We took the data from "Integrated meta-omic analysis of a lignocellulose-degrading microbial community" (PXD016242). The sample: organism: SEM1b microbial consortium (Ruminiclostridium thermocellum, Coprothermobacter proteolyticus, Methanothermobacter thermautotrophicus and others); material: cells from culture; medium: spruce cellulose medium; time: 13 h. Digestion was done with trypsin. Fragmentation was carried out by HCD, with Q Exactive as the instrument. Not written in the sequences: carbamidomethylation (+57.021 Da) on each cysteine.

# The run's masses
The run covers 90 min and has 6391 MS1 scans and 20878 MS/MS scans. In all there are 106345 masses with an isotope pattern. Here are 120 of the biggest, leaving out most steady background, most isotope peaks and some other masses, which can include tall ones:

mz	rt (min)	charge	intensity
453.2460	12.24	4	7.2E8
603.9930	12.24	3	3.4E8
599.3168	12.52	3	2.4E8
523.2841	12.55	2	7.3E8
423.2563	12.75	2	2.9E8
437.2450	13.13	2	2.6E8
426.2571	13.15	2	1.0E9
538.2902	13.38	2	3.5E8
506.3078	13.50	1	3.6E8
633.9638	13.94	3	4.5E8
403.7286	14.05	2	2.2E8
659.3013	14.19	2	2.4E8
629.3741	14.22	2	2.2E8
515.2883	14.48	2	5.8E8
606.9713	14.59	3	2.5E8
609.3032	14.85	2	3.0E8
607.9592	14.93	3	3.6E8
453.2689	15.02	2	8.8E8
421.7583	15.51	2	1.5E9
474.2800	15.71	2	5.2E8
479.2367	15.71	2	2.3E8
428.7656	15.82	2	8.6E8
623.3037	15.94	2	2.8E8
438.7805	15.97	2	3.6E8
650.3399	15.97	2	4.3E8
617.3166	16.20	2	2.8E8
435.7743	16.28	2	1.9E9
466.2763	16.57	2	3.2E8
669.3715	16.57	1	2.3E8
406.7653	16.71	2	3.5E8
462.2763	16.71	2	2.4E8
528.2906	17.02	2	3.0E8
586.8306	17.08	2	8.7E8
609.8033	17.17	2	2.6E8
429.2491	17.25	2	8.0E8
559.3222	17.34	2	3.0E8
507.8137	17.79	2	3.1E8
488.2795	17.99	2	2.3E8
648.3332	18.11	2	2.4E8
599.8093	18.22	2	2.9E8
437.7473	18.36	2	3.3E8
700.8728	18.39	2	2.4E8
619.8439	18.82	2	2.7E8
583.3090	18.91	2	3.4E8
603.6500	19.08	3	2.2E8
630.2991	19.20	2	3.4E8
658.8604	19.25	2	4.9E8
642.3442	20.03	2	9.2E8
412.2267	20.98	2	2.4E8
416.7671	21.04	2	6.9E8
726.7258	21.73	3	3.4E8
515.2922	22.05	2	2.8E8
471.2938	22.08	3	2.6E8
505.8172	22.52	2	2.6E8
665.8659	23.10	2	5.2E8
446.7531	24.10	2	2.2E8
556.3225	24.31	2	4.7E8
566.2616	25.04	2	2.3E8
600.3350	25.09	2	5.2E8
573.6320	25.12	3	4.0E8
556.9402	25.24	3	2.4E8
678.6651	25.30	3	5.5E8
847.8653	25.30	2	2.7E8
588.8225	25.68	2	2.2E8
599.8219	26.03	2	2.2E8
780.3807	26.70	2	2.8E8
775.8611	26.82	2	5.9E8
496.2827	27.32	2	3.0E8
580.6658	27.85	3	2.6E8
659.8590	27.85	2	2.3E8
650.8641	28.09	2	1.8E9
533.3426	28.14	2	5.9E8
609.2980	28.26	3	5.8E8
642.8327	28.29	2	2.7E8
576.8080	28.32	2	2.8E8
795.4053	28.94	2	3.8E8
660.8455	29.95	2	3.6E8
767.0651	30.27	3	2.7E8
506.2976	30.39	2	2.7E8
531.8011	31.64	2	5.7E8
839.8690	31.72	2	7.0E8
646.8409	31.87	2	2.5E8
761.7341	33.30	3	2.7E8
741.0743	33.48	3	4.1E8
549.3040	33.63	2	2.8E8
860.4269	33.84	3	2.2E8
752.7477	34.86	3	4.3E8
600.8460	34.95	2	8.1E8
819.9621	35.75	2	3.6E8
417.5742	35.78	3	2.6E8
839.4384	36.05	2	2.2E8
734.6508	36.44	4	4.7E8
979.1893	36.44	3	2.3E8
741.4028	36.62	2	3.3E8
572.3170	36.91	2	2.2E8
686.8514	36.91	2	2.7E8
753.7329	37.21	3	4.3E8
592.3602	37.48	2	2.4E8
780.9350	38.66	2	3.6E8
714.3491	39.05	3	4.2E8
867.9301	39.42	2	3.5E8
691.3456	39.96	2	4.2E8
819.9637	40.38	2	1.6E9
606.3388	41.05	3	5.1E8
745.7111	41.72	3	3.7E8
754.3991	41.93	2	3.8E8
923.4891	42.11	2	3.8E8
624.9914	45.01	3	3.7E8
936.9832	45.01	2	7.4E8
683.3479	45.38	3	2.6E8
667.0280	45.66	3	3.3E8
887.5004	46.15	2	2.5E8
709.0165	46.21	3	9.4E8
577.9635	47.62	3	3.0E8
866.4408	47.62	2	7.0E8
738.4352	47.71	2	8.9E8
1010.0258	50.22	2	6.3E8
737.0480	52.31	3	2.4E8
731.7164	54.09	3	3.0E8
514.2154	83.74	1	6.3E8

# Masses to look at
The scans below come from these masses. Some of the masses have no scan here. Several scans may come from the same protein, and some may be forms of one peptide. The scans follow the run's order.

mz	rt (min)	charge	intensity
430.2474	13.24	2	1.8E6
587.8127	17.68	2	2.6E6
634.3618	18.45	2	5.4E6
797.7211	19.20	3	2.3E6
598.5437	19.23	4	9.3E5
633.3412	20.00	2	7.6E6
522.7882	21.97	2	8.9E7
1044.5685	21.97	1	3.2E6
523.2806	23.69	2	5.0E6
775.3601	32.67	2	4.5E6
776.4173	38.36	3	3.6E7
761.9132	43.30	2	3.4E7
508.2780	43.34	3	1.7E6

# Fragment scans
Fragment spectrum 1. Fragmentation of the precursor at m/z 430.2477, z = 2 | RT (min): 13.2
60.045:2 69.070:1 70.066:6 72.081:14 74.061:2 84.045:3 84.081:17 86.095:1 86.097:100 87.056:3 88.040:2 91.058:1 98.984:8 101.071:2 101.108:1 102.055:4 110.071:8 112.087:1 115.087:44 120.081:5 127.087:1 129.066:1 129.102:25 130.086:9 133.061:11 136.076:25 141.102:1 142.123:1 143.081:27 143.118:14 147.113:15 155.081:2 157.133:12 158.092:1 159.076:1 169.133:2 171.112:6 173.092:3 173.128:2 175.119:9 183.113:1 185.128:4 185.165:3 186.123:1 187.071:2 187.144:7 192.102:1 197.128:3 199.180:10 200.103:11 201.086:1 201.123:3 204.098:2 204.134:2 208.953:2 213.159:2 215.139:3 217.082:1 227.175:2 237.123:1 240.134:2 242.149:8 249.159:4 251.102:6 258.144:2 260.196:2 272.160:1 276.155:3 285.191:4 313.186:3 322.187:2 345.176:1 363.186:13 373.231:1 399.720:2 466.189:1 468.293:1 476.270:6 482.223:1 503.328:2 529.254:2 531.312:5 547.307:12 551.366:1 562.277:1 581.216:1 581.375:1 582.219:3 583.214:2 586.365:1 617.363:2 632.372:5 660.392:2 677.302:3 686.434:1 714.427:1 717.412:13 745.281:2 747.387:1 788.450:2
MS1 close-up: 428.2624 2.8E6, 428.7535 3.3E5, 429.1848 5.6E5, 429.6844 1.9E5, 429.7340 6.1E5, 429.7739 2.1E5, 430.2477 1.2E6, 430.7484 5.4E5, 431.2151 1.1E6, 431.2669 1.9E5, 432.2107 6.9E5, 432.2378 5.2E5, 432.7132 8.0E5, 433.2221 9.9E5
Peak assignments: {"60.045": "Imm-S", "84.045": "Imm-E-H2O", "84.081": "Imm-K-NH3", "86.097": "Imm-L/I", "101.071": "Imm-Q", "101.108": "Imm-K", "102.055": "Imm-E", "129.102": "y1-H2O", "130.086": "y1-NH3", "147.113": "y1", "157.133": "a2", "185.128": "b2", "258.144": "y2-H2O", "272.160": "AIS internal", "276.155": "y2", "285.191": "a3", "313.186": "b3", "345.176": "y3-H2O", "363.186": "y3", "476.270": "y4", "547.307": "y5"}
Potential peptides:
#1 IAQAISEK: 90%
From: ATP-dependent helicase/nuclease subunit A (addA, A3DH19, Acetivibrio thermocellus)

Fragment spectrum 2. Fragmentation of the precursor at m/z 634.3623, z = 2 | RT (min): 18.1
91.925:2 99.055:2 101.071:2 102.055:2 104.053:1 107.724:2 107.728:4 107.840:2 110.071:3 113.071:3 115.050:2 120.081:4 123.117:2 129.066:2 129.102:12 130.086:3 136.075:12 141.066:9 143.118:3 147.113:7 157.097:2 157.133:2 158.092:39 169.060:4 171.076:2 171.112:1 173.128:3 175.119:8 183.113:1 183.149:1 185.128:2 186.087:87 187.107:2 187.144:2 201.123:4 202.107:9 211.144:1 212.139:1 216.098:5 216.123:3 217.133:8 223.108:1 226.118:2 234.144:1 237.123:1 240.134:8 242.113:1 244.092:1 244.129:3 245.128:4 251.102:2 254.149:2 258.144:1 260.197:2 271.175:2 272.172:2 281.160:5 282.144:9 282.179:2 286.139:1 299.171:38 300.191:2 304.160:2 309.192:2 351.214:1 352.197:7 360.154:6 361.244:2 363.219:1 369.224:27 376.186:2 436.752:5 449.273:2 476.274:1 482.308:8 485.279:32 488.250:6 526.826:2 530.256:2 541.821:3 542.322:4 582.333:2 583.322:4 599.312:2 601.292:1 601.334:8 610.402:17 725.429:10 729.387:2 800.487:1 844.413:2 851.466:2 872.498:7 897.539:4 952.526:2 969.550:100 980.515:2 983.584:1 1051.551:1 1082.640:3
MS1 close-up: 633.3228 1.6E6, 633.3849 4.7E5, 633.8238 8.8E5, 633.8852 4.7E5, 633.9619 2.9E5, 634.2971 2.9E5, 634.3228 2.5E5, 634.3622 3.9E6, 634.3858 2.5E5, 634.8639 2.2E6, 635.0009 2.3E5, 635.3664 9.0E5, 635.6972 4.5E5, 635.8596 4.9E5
Peak assignments: {"120.081": "Imm-F", "157.133": "AI-CO internal", "158.092": "a2", "169.060": "b2-NH3", "175.119": "y1", "183.149": "IP-CO internal", "185.128": "AI internal", "186.087": "b2", "211.144": "IP internal", "217.133": "PF-CO internal", "244.129": "DK internal", "245.128": "PF internal", "271.175": "a3", "272.172": "y2", "281.160": "b3-H2O", "282.144": "b3-NH3", "282.179": "AIP internal", "299.171": "b3", "351.214": "y3-H2O", "352.197": "y3-NH3", "360.154": "PFD internal", "363.219": "y6++", "369.224": "y3", "436.752": "y7++", "476.274": "y8-H2O++", "482.308": "y4", "485.279": "y8++", "488.250": "PFDK internal", "541.821": "y9++", "601.334": "PFDKL internal", "610.402": "y5", "725.429": "y6", "872.498": "y7", "952.526": "y8-NH3", "969.550": "y8", "1082.640": "y9"}
Potential peptides:
#1 NAIPFDKLPPR: 99%
From: Serine hydroxymethyltransferase (glyA, B5Y8G6, Coprothermobacter proteolyticus)

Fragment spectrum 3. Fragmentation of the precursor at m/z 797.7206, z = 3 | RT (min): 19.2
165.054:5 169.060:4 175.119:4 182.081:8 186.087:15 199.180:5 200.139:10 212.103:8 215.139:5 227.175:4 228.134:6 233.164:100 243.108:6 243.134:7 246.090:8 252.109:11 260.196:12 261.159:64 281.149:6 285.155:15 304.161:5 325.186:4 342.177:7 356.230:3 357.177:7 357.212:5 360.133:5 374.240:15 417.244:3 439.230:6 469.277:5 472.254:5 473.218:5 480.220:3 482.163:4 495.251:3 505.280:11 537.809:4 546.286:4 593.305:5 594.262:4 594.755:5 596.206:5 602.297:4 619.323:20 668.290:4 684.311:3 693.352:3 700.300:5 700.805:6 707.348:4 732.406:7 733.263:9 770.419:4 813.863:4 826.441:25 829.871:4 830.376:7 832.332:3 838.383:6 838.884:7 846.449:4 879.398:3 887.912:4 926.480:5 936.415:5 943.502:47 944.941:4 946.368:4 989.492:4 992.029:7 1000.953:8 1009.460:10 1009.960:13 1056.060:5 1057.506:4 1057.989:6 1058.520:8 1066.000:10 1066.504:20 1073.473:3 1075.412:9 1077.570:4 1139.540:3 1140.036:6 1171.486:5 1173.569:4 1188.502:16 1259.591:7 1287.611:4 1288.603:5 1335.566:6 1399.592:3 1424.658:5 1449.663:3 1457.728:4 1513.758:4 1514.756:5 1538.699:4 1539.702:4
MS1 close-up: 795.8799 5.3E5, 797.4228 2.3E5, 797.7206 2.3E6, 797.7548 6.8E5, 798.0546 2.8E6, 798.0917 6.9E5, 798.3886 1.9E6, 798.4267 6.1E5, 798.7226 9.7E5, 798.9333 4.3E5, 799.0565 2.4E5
Peak assignments: {"200.139": "NI-CO internal", "212.103": "PN internal", "215.139": "IE-CO internal", "228.134": "NI internal", "233.164": "a2", "243.134": "IE internal", "246.090": "NM internal", "252.109": "HN internal", "260.196": "y2", "261.159": "b2", "325.186": "PNI internal", "342.177": "NIN internal", "356.230": "b3-H2O", "357.177": "IEN internal", "357.212": "y3-NH3", "360.133": "NMN internal", "374.240": "b3", "439.230": "PNIN internal", "472.254": "y8++", "473.218": "NINM internal", "480.220": "ENVH internal", "482.163": "HNDD internal", "505.280": "y4", "602.297": "y5-NH3", "619.323": "y5", "684.311": "PNINMN internal", "732.406": "y6", "829.871": "y14-NH3++", "830.376": "b14++", "838.383": "y14++", "838.884": "y14++ isotope", "846.449": "y7", "879.398": "y15-NH3++", "887.912": "y15++", "926.480": "y8-NH3", "943.502": "y8", "944.941": "y16++", "1000.953": "b17-NH3++", "1009.460": "b17++", "1009.960": "b17++ isotope", "1058.520": "y9", "1066.000": "y18++", "1066.504": "y18++ isotope", "1139.540": "y19++", "1140.036": "y19++ isotope", "1424.658": "y12", "1538.699": "y13", "1539.702": "y13 isotope"}
Potential peptides:
#1 IFIENVHNHNDDPNINMNLK: 99%
From: YvlB/LiaX N-terminal domain-containing protein (Cthe_2130, A3DHA6, Acetivibrio thermocellus)

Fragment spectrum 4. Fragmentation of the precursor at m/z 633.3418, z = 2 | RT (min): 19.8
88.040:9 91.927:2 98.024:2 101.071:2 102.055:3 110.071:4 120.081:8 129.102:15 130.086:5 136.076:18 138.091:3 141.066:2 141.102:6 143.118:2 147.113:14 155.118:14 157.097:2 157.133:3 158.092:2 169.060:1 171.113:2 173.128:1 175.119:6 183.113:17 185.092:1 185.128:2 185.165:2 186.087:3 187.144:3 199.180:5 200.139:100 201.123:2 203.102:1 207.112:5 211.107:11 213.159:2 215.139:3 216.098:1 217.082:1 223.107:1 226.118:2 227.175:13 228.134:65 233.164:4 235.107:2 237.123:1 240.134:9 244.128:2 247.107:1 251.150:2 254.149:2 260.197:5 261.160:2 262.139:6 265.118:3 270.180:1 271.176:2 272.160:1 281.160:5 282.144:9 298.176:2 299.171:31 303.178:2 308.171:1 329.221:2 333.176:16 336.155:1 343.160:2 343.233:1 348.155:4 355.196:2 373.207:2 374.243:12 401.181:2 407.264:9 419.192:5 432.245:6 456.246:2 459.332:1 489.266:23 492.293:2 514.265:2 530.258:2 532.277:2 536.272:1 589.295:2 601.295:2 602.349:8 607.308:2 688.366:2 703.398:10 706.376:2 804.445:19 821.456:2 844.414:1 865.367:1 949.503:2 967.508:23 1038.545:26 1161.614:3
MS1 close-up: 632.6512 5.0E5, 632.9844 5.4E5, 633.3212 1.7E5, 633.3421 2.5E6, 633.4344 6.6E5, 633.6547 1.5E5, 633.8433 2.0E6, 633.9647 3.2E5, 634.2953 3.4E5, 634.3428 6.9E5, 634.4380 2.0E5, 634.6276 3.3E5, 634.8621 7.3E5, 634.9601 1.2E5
Peak assignments: {"88.040": "Imm-D", "129.102": "y1-H2O", "130.086": "y1-NH3", "136.076": "Imm-Y", "143.118": "IG-CO internal", "147.113": "y1", "157.097": "GV internal", "157.133": "LA-CO internal", "171.113": "IG internal", "185.092": "TT-H2O internal", "185.128": "LA internal", "187.144": "TI-CO internal", "200.139": "a2", "203.102": "TT internal", "207.112": "AY-CO internal", "211.107": "b2-NH3", "215.139": "TI internal", "228.134": "b2", "235.107": "AY internal", "237.123": "YT-CO internal", "244.128": "y2-H2O", "247.107": "YT-H2O internal", "254.149": "TIG-H2O internal", "262.139": "y2", "265.118": "YT internal", "270.180": "IGV internal", "271.176": "a3", "272.160": "TIG internal", "281.160": "b3-H2O", "282.144": "b3-NH3", "299.171": "b3", "333.176": "y3", "336.155": "AYT internal", "343.160": "GVAD internal", "373.207": "TTIG internal", "432.245": "y4", "489.266": "y5", "602.349": "y6", "703.398": "y7", "804.445": "y8", "949.503": "y9-H2O", "967.508": "y9", "1038.545": "y10"}
Potential peptides:
#1 NLAYTTIGVADK: 99%
From: YvlB/LiaX N-terminal domain-containing protein (Cthe_2130, A3DHA6, Acetivibrio thermocellus)

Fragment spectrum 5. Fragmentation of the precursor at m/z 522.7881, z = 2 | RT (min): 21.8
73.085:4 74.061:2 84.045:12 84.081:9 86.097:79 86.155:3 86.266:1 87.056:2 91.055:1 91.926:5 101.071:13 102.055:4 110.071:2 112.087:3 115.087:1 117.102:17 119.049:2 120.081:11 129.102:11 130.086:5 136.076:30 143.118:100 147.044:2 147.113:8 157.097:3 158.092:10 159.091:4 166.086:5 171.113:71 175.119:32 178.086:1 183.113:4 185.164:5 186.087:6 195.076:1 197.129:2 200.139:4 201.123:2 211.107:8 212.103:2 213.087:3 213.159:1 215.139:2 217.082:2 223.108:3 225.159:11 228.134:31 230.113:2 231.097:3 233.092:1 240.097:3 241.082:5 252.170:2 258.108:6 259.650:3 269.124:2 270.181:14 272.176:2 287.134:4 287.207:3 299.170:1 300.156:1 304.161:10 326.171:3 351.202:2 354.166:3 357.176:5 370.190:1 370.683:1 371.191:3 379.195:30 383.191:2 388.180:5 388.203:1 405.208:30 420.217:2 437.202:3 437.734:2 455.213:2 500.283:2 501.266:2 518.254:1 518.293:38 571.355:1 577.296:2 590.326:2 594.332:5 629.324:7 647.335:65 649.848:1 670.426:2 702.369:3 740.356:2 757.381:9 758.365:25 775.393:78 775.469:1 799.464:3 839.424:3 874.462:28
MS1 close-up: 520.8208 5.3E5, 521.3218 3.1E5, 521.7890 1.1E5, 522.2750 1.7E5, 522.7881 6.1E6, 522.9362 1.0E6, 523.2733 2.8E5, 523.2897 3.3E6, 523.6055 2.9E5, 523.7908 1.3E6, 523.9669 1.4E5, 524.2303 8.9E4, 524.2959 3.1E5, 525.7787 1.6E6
Peak assignments: {"74.061": "Imm-T", "84.045": "Imm-E-H2O", "86.097": "Imm-L/I", "101.071": "Imm-Q", "102.055": "Imm-E", "112.087": "Imm-R-NH3", "143.118": "a2", "158.092": "y1-NH3", "171.113": "b2", "175.119": "y1", "185.164": "LV-CO internal", "197.129": "LT-H2O internal", "200.139": "VQ-CO internal", "213.087": "TE-H2O internal", "213.159": "LV internal", "215.139": "LT internal", "228.134": "VQ internal", "230.113": "QE-CO internal", "231.097": "TE internal", "240.097": "QE-H2O internal", "252.170": "b3-H2O", "258.108": "QE internal", "259.650": "y4++", "270.181": "b3", "287.134": "y2-NH3", "304.161": "y2", "357.176": "VQE internal", "371.191": "QEL internal", "379.195": "y6-H2O++", "388.180": "y3-NH3", "388.203": "y6++", "405.208": "y3", "437.734": "y7++", "500.283": "y4-H2O", "501.266": "y4-NH3", "518.293": "y4", "629.324": "y5-H2O", "647.335": "y5", "757.381": "y6-H2O", "758.365": "y6-NH3", "775.393": "y6", "874.462": "y7"}
Potential peptides:
#1 GLVQELTER: 99%
From: Serine hydroxymethyltransferase (glyA, B5Y8G6, Coprothermobacter proteolyticus)

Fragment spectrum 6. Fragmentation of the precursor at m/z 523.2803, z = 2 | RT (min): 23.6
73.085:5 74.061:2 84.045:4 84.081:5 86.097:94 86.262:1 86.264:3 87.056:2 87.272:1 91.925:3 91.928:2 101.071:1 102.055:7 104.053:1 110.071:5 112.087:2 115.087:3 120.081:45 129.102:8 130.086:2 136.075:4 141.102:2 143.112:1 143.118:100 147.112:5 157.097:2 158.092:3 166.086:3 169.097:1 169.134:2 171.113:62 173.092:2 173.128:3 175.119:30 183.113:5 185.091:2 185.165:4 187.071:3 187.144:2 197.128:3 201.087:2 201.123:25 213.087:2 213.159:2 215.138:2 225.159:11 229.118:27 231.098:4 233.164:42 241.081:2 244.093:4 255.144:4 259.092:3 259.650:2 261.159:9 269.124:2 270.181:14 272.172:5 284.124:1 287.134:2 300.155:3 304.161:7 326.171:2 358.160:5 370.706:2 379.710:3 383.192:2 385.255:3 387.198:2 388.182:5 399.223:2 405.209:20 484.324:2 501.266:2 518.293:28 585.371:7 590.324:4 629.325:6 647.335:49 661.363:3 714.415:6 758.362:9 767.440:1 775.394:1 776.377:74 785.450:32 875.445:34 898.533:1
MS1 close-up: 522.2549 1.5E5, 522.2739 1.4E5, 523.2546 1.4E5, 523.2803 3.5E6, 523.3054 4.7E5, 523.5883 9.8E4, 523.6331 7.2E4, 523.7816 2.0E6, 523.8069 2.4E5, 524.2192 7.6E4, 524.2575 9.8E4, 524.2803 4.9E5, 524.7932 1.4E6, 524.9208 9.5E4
Compared with scan 5, the neutral mass is about 0.98 Da heavier. Shared peaks include that scan's b2, b3, y1, y2, y3, y4, y4++ and y5. Moved by the same mass: that scan's y6 to 776.377, y7 to 875.445.
Peak assignments: {"74.061": "Imm-T", "84.045": "Imm-E-H2O", "86.097": "Imm-L/I", "102.055": "Imm-E", "112.087": "Imm-R-NH3", "143.118": "a2", "158.092": "y1-NH3", "171.113": "b2", "175.119": "y1", "185.165": "LV-CO internal", "187.144": "LT-CO internal", "197.128": "LT-H2O internal", "201.123": "VQ[Deamidated]-CO internal", "213.087": "TE-H2O internal", "213.159": "LV internal", "215.138": "LT internal", "229.118": "VQ[Deamidated] internal", "231.098": "TE internal", "241.081": "Q[Deamidated]E-H2O internal", "259.092": "Q[Deamidated]E internal", "259.650": "y4++", "270.181": "b3", "287.134": "y2-NH3", "304.161": "y2", "358.160": "VQ[Deamidated]E internal", "387.198": "y3-H2O", "388.182": "y3-NH3", "399.223": "b4", "405.209": "y3", "501.266": "y4-NH3", "518.293": "y4", "629.325": "y5-H2O", "647.335": "y5", "758.362": "y6-H2O", "776.377": "y6", "875.445": "y7"}
Potential peptides:
#1 GLVQ[Deamidated]ELTER: 99%
From: Serine hydroxymethyltransferase (glyA, B5Y8G6, Coprothermobacter proteolyticus)

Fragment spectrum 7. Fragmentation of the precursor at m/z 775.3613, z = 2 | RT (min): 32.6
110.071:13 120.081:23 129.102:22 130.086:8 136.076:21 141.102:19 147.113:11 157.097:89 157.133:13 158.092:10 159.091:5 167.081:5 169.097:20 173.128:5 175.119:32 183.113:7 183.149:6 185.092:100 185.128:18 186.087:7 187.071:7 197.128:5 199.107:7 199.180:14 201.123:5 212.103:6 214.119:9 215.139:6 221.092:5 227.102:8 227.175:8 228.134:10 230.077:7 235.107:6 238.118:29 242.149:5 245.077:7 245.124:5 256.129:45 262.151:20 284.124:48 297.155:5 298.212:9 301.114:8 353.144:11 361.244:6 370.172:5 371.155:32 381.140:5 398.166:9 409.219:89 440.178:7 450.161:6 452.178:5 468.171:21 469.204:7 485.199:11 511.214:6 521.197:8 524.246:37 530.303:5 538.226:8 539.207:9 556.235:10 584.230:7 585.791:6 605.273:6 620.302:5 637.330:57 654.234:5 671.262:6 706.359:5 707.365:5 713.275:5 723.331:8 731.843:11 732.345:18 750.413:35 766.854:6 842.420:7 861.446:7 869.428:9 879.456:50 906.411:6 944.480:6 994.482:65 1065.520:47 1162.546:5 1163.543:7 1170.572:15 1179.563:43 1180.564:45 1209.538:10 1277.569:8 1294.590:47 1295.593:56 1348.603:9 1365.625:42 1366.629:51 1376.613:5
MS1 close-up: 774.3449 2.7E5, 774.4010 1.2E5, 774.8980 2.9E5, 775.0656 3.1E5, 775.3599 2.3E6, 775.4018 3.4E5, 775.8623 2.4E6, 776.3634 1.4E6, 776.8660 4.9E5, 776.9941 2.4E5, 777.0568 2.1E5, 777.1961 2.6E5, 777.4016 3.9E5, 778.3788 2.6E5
Peak assignments: {"120.081": "Imm-F", "141.102": "PA-CO internal", "157.097": "a2", "158.092": "y1-NH3", "167.081": "b2-H2O", "169.097": "PA internal", "175.119": "y1", "185.092": "b2", "186.087": "NA internal", "187.071": "AD internal", "199.180": "IL-CO internal", "227.175": "IL internal", "228.134": "a3", "230.077": "DN internal", "235.107": "FS internal", "238.118": "b3-H2O", "245.077": "DE internal", "245.124": "y2-NH3", "256.129": "b3", "262.151": "y2", "284.124": "PAD internal", "301.114": "ADN internal", "353.144": "b4-H2O", "371.155": "b4", "398.166": "PADN internal", "409.219": "y3", "468.171": "b5-NH3", "469.204": "PADNA internal", "485.199": "b5", "524.246": "y4", "538.226": "b6-H2O", "539.207": "b6-NH3", "556.235": "b6", "584.230": "PADNAD internal", "620.302": "y5-NH3", "637.330": "y5", "654.234": "b7-NH3", "671.262": "b7", "723.331": "y13-NH3++", "731.843": "y13++", "732.345": "y13++ isotope", "750.413": "y6", "861.446": "y7-H2O", "879.456": "y7", "994.482": "y8", "1065.520": "y9", "1162.546": "y10-NH3", "1163.543": "y10-NH3 isotope", "1179.563": "y10", "1180.564": "y10 isotope", "1277.569": "y11-NH3", "1294.590": "y11", "1295.593": "y11 isotope", "1348.603": "y12-NH3", "1365.625": "y12", "1366.629": "y12 isotope"}
Potential peptides:
#1 SPADNADEILDFSR: 99%
From: YvlB/LiaX N-terminal domain-containing protein (Cthe_2130, A3DHA6, Acetivibrio thermocellus)

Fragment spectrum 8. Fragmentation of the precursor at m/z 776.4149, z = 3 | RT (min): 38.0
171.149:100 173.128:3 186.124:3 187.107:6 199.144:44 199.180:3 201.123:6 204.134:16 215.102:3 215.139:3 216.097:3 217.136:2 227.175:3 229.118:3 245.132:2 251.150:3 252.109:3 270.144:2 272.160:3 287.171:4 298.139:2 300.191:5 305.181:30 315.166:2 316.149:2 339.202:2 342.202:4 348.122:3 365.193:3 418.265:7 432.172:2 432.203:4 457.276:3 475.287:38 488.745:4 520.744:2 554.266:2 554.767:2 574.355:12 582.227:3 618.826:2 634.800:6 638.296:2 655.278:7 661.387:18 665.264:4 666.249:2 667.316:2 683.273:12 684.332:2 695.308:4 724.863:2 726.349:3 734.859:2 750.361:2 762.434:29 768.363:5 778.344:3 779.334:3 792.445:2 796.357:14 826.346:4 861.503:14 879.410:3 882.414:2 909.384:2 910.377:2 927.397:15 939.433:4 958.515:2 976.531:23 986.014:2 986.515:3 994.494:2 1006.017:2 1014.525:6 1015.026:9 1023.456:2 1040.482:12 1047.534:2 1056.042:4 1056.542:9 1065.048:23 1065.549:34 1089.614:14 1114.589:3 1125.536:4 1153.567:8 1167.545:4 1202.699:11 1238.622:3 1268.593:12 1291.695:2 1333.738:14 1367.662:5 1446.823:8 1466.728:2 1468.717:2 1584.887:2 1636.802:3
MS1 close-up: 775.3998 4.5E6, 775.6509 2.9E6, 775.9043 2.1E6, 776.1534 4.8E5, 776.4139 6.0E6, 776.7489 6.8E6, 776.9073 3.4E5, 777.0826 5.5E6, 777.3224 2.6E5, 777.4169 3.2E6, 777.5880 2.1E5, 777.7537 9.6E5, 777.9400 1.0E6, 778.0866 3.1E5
Peak assignments: {"171.149": "a2", "186.124": "y2-H2O", "187.107": "y2-NH3", "199.144": "b2", "199.180": "LL-CO internal", "201.123": "y4-NH3++", "204.134": "y2", "215.102": "DV internal", "215.139": "LT internal", "216.097": "TGG internal", "217.136": "LM-CO internal", "227.175": "LL internal", "229.118": "LD internal", "245.132": "LM internal", "251.150": "HL internal", "252.109": "NH internal", "272.160": "GLT internal", "287.171": "y3-H2O", "298.139": "DVT-H2O internal", "300.191": "b3", "305.181": "y3", "315.166": "VTGG internal", "316.149": "DVT internal", "339.202": "b4-H2O", "342.202": "LLD internal", "365.193": "NHL internal", "418.265": "y4", "432.203": "b9-H2O++", "457.276": "y5-H2O", "475.287": "y5", "488.745": "b10-H2O++", "554.266": "b11-H2O++", "554.767": "b11-H2O++ isotope", "574.355": "y6", "661.387": "y7", "724.863": "b14-H2O++", "762.434": "y8", "792.445": "y15++", "861.503": "y9", "958.515": "y10-H2O", "976.531": "y10", "986.014": "y19++", "986.515": "y19++ isotope", "994.494": "b10", "1006.017": "y20-NH3++", "1014.525": "y20++", "1015.026": "y20++ isotope", "1056.042": "y21-H2O++", "1056.542": "y21-NH3++", "1065.048": "y21++", "1065.549": "y21++ isotope", "1089.614": "y11", "1114.589": "y22++", "1125.536": "b11", "1202.699": "y12", "1238.622": "b12", "1333.738": "y13", "1446.823": "y14", "1466.728": "b14"}
Potential peptides:
#1 VVTGGTDNHLMLLDVTSVGLTGK: 99%
From: Serine hydroxymethyltransferase (glyA, B5Y8G6, Coprothermobacter proteolyticus)

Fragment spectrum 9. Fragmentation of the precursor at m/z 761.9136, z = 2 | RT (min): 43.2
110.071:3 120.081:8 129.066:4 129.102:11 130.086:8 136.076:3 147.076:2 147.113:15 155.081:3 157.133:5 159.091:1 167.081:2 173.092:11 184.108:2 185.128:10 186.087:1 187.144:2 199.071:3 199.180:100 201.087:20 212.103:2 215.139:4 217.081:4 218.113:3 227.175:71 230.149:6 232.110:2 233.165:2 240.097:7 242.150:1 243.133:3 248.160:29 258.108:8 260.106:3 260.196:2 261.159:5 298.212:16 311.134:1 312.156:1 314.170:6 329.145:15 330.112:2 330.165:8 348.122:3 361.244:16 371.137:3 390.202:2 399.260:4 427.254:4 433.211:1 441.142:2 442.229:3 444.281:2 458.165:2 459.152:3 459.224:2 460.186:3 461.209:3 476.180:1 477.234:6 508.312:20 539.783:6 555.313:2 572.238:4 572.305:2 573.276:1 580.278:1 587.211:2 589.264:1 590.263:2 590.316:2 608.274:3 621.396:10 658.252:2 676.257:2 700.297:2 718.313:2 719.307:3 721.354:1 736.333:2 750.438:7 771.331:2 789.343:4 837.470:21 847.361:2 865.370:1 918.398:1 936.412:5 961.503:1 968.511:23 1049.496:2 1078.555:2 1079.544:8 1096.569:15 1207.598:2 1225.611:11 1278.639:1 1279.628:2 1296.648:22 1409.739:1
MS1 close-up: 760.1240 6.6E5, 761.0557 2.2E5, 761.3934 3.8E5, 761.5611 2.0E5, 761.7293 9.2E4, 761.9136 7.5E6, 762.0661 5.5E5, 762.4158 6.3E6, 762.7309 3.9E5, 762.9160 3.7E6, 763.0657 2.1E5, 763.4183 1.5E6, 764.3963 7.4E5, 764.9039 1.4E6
Peak assignments: {"120.081": "Imm-F", "129.102": "y1-H2O", "130.086": "y1-NH3", "147.113": "y1", "157.133": "LA-CO internal", "173.092": "AE-CO internal", "185.128": "LA internal", "187.144": "IT-CO internal", "199.071": "SE-H2O internal", "199.180": "a2", "201.087": "AE internal", "215.139": "IT internal", "217.081": "SE internal", "227.175": "b2", "230.149": "y2-H2O", "232.110": "QM-CO internal", "233.165": "LF-CO internal", "240.097": "EQ-H2O internal", "243.133": "EL internal", "248.160": "y2", "258.108": "EQ internal", "260.106": "QM internal", "261.159": "LF internal", "298.212": "b3", "311.134": "AEQ-H2O internal", "312.156": "SEL-H2O internal", "314.170": "LAE internal", "329.145": "AEQ internal", "330.112": "MSE-H2O internal", "330.165": "SEL internal", "348.122": "MSE internal", "361.244": "y3", "390.202": "ELF internal", "399.260": "a4", "427.254": "b4", "442.229": "LAEQ internal", "460.186": "AEQM internal", "461.209": "MSEL internal", "476.180": "EQMS internal", "477.234": "SELF internal", "508.312": "y4", "539.783": "y9-H2O++", "555.313": "b5", "621.396": "y5", "750.438": "y6", "837.470": "y7", "968.511": "y8", "1078.555": "y9-H2O", "1079.544": "y9-NH3", "1096.569": "y9", "1207.598": "y10-H2O", "1225.611": "y10", "1278.639": "y11-H2O", "1279.628": "y11-NH3", "1296.648": "y11", "1409.739": "y12"}
Potential peptides:
#1 LLAEQMSELFITK: 99%
From: Serine hydroxymethyltransferase (glyA, B5Y8G6, Coprothermobacter proteolyticus)

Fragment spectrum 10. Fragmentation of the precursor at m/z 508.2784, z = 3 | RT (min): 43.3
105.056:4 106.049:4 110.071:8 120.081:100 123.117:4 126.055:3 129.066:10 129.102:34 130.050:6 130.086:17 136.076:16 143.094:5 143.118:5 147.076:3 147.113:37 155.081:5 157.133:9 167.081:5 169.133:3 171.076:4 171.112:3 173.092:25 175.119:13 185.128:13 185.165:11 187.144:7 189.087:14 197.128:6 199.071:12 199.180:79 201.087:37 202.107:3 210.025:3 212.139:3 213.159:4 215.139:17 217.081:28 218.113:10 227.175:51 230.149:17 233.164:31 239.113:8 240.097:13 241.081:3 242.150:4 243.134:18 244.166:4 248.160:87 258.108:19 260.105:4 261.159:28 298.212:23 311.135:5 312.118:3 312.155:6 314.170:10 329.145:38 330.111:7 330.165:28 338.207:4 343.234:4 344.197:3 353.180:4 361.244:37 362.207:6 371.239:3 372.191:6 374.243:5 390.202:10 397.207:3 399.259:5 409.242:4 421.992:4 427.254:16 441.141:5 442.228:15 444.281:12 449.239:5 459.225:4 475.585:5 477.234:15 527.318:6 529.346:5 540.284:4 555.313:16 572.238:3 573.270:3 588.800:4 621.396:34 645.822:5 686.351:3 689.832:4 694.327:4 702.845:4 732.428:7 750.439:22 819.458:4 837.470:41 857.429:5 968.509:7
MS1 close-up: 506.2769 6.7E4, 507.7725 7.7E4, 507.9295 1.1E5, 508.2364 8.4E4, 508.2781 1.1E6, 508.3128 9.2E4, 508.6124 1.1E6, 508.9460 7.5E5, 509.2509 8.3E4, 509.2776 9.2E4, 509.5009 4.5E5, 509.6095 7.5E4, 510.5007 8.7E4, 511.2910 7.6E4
Same neutral mass as scan 9, at another charge and at about the same time. The peaks in common include scan 9's b5, y1, y2, y3, y5, y6, y7 and y8.
Peak assignments: {"120.081": "Imm-F", "129.102": "y1-H2O", "130.086": "y1-NH3", "147.113": "y1", "157.133": "LA-CO internal", "173.092": "AE-CO internal", "185.128": "LA internal", "187.144": "IT-CO internal", "189.087": "SE-CO internal", "197.128": "IT-H2O internal", "199.071": "SE-H2O internal", "199.180": "a2", "201.087": "AE internal", "215.139": "IT internal", "217.081": "SE internal", "227.175": "b2", "230.149": "y2-H2O", "233.164": "LF-CO internal", "240.097": "EQ-H2O internal", "243.134": "EL internal", "248.160": "y2", "258.108": "EQ internal", "260.105": "QM internal", "261.159": "LF internal", "298.212": "b3", "311.135": "AEQ-H2O internal", "312.155": "SEL-H2O internal", "314.170": "LAE internal", "329.145": "AEQ internal", "330.165": "SEL internal", "343.234": "y3-H2O", "344.197": "FIT-H2O internal", "361.244": "y3", "362.207": "FIT internal", "372.191": "ELF-H2O internal", "374.243": "LFI internal", "390.202": "ELF internal", "399.259": "a4", "409.242": "b4-H2O", "427.254": "b4", "442.228": "LAEQ internal", "477.234": "SELF internal", "527.318": "a5", "555.313": "b5", "621.396": "y5", "686.351": "b6", "732.428": "y6-H2O", "750.439": "y6", "819.458": "y7-H2O", "837.470": "y7", "968.509": "y8"}
Potential peptides:
#1 LLAEQMSELFITK: 99%
From: Serine hydroxymethyltransferase (glyA, B5Y8G6, Coprothermobacter proteolyticus)

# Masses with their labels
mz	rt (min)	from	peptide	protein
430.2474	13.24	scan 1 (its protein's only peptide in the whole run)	IAQAISEK	addA (rests on one peptide)
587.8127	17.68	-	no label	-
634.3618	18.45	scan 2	NAIPFDKLPPR	glyA
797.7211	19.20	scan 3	IFIENVHNHNDDPNINMNLK	YvlB/LiaX N-terminal domain-containing protein (A3DHA6)
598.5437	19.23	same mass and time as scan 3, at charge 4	IFIENVHNHNDDPNINMNLK	YvlB/LiaX N-terminal domain-containing protein (A3DHA6)
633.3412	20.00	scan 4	NLAYTTIGVADK	YvlB/LiaX N-terminal domain-containing protein (A3DHA6)
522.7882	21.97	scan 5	GLVQELTER	glyA
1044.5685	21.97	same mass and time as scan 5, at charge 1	GLVQELTER	glyA
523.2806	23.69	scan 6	GLVQ[Deamidated]ELTER	glyA
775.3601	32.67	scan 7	SPADNADEILDFSR	YvlB/LiaX N-terminal domain-containing protein (A3DHA6)
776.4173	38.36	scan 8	VVTGGTDNHLMLLDVTSVGLTGK	glyA
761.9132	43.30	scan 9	LLAEQMSELFITK	glyA
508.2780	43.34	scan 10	LLAEQMSELFITK	glyA

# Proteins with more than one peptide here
- Scans 2, 5, 6, 8, 9 and 10: 4 peptides of Serine hydroxymethyltransferase (glyA, B5Y8G6, Coprothermobacter proteolyticus). These scans cover residues 305-327, 343-353, 377-389 and 399-407 of its 415 residues.
- Scans 3, 4 and 7: 3 peptides of YvlB/LiaX N-terminal domain-containing protein (Cthe_2130, A3DHA6, Acetivibrio thermocellus). These scans cover residues 127-138, 203-216 and 332-351 of its 430 residues.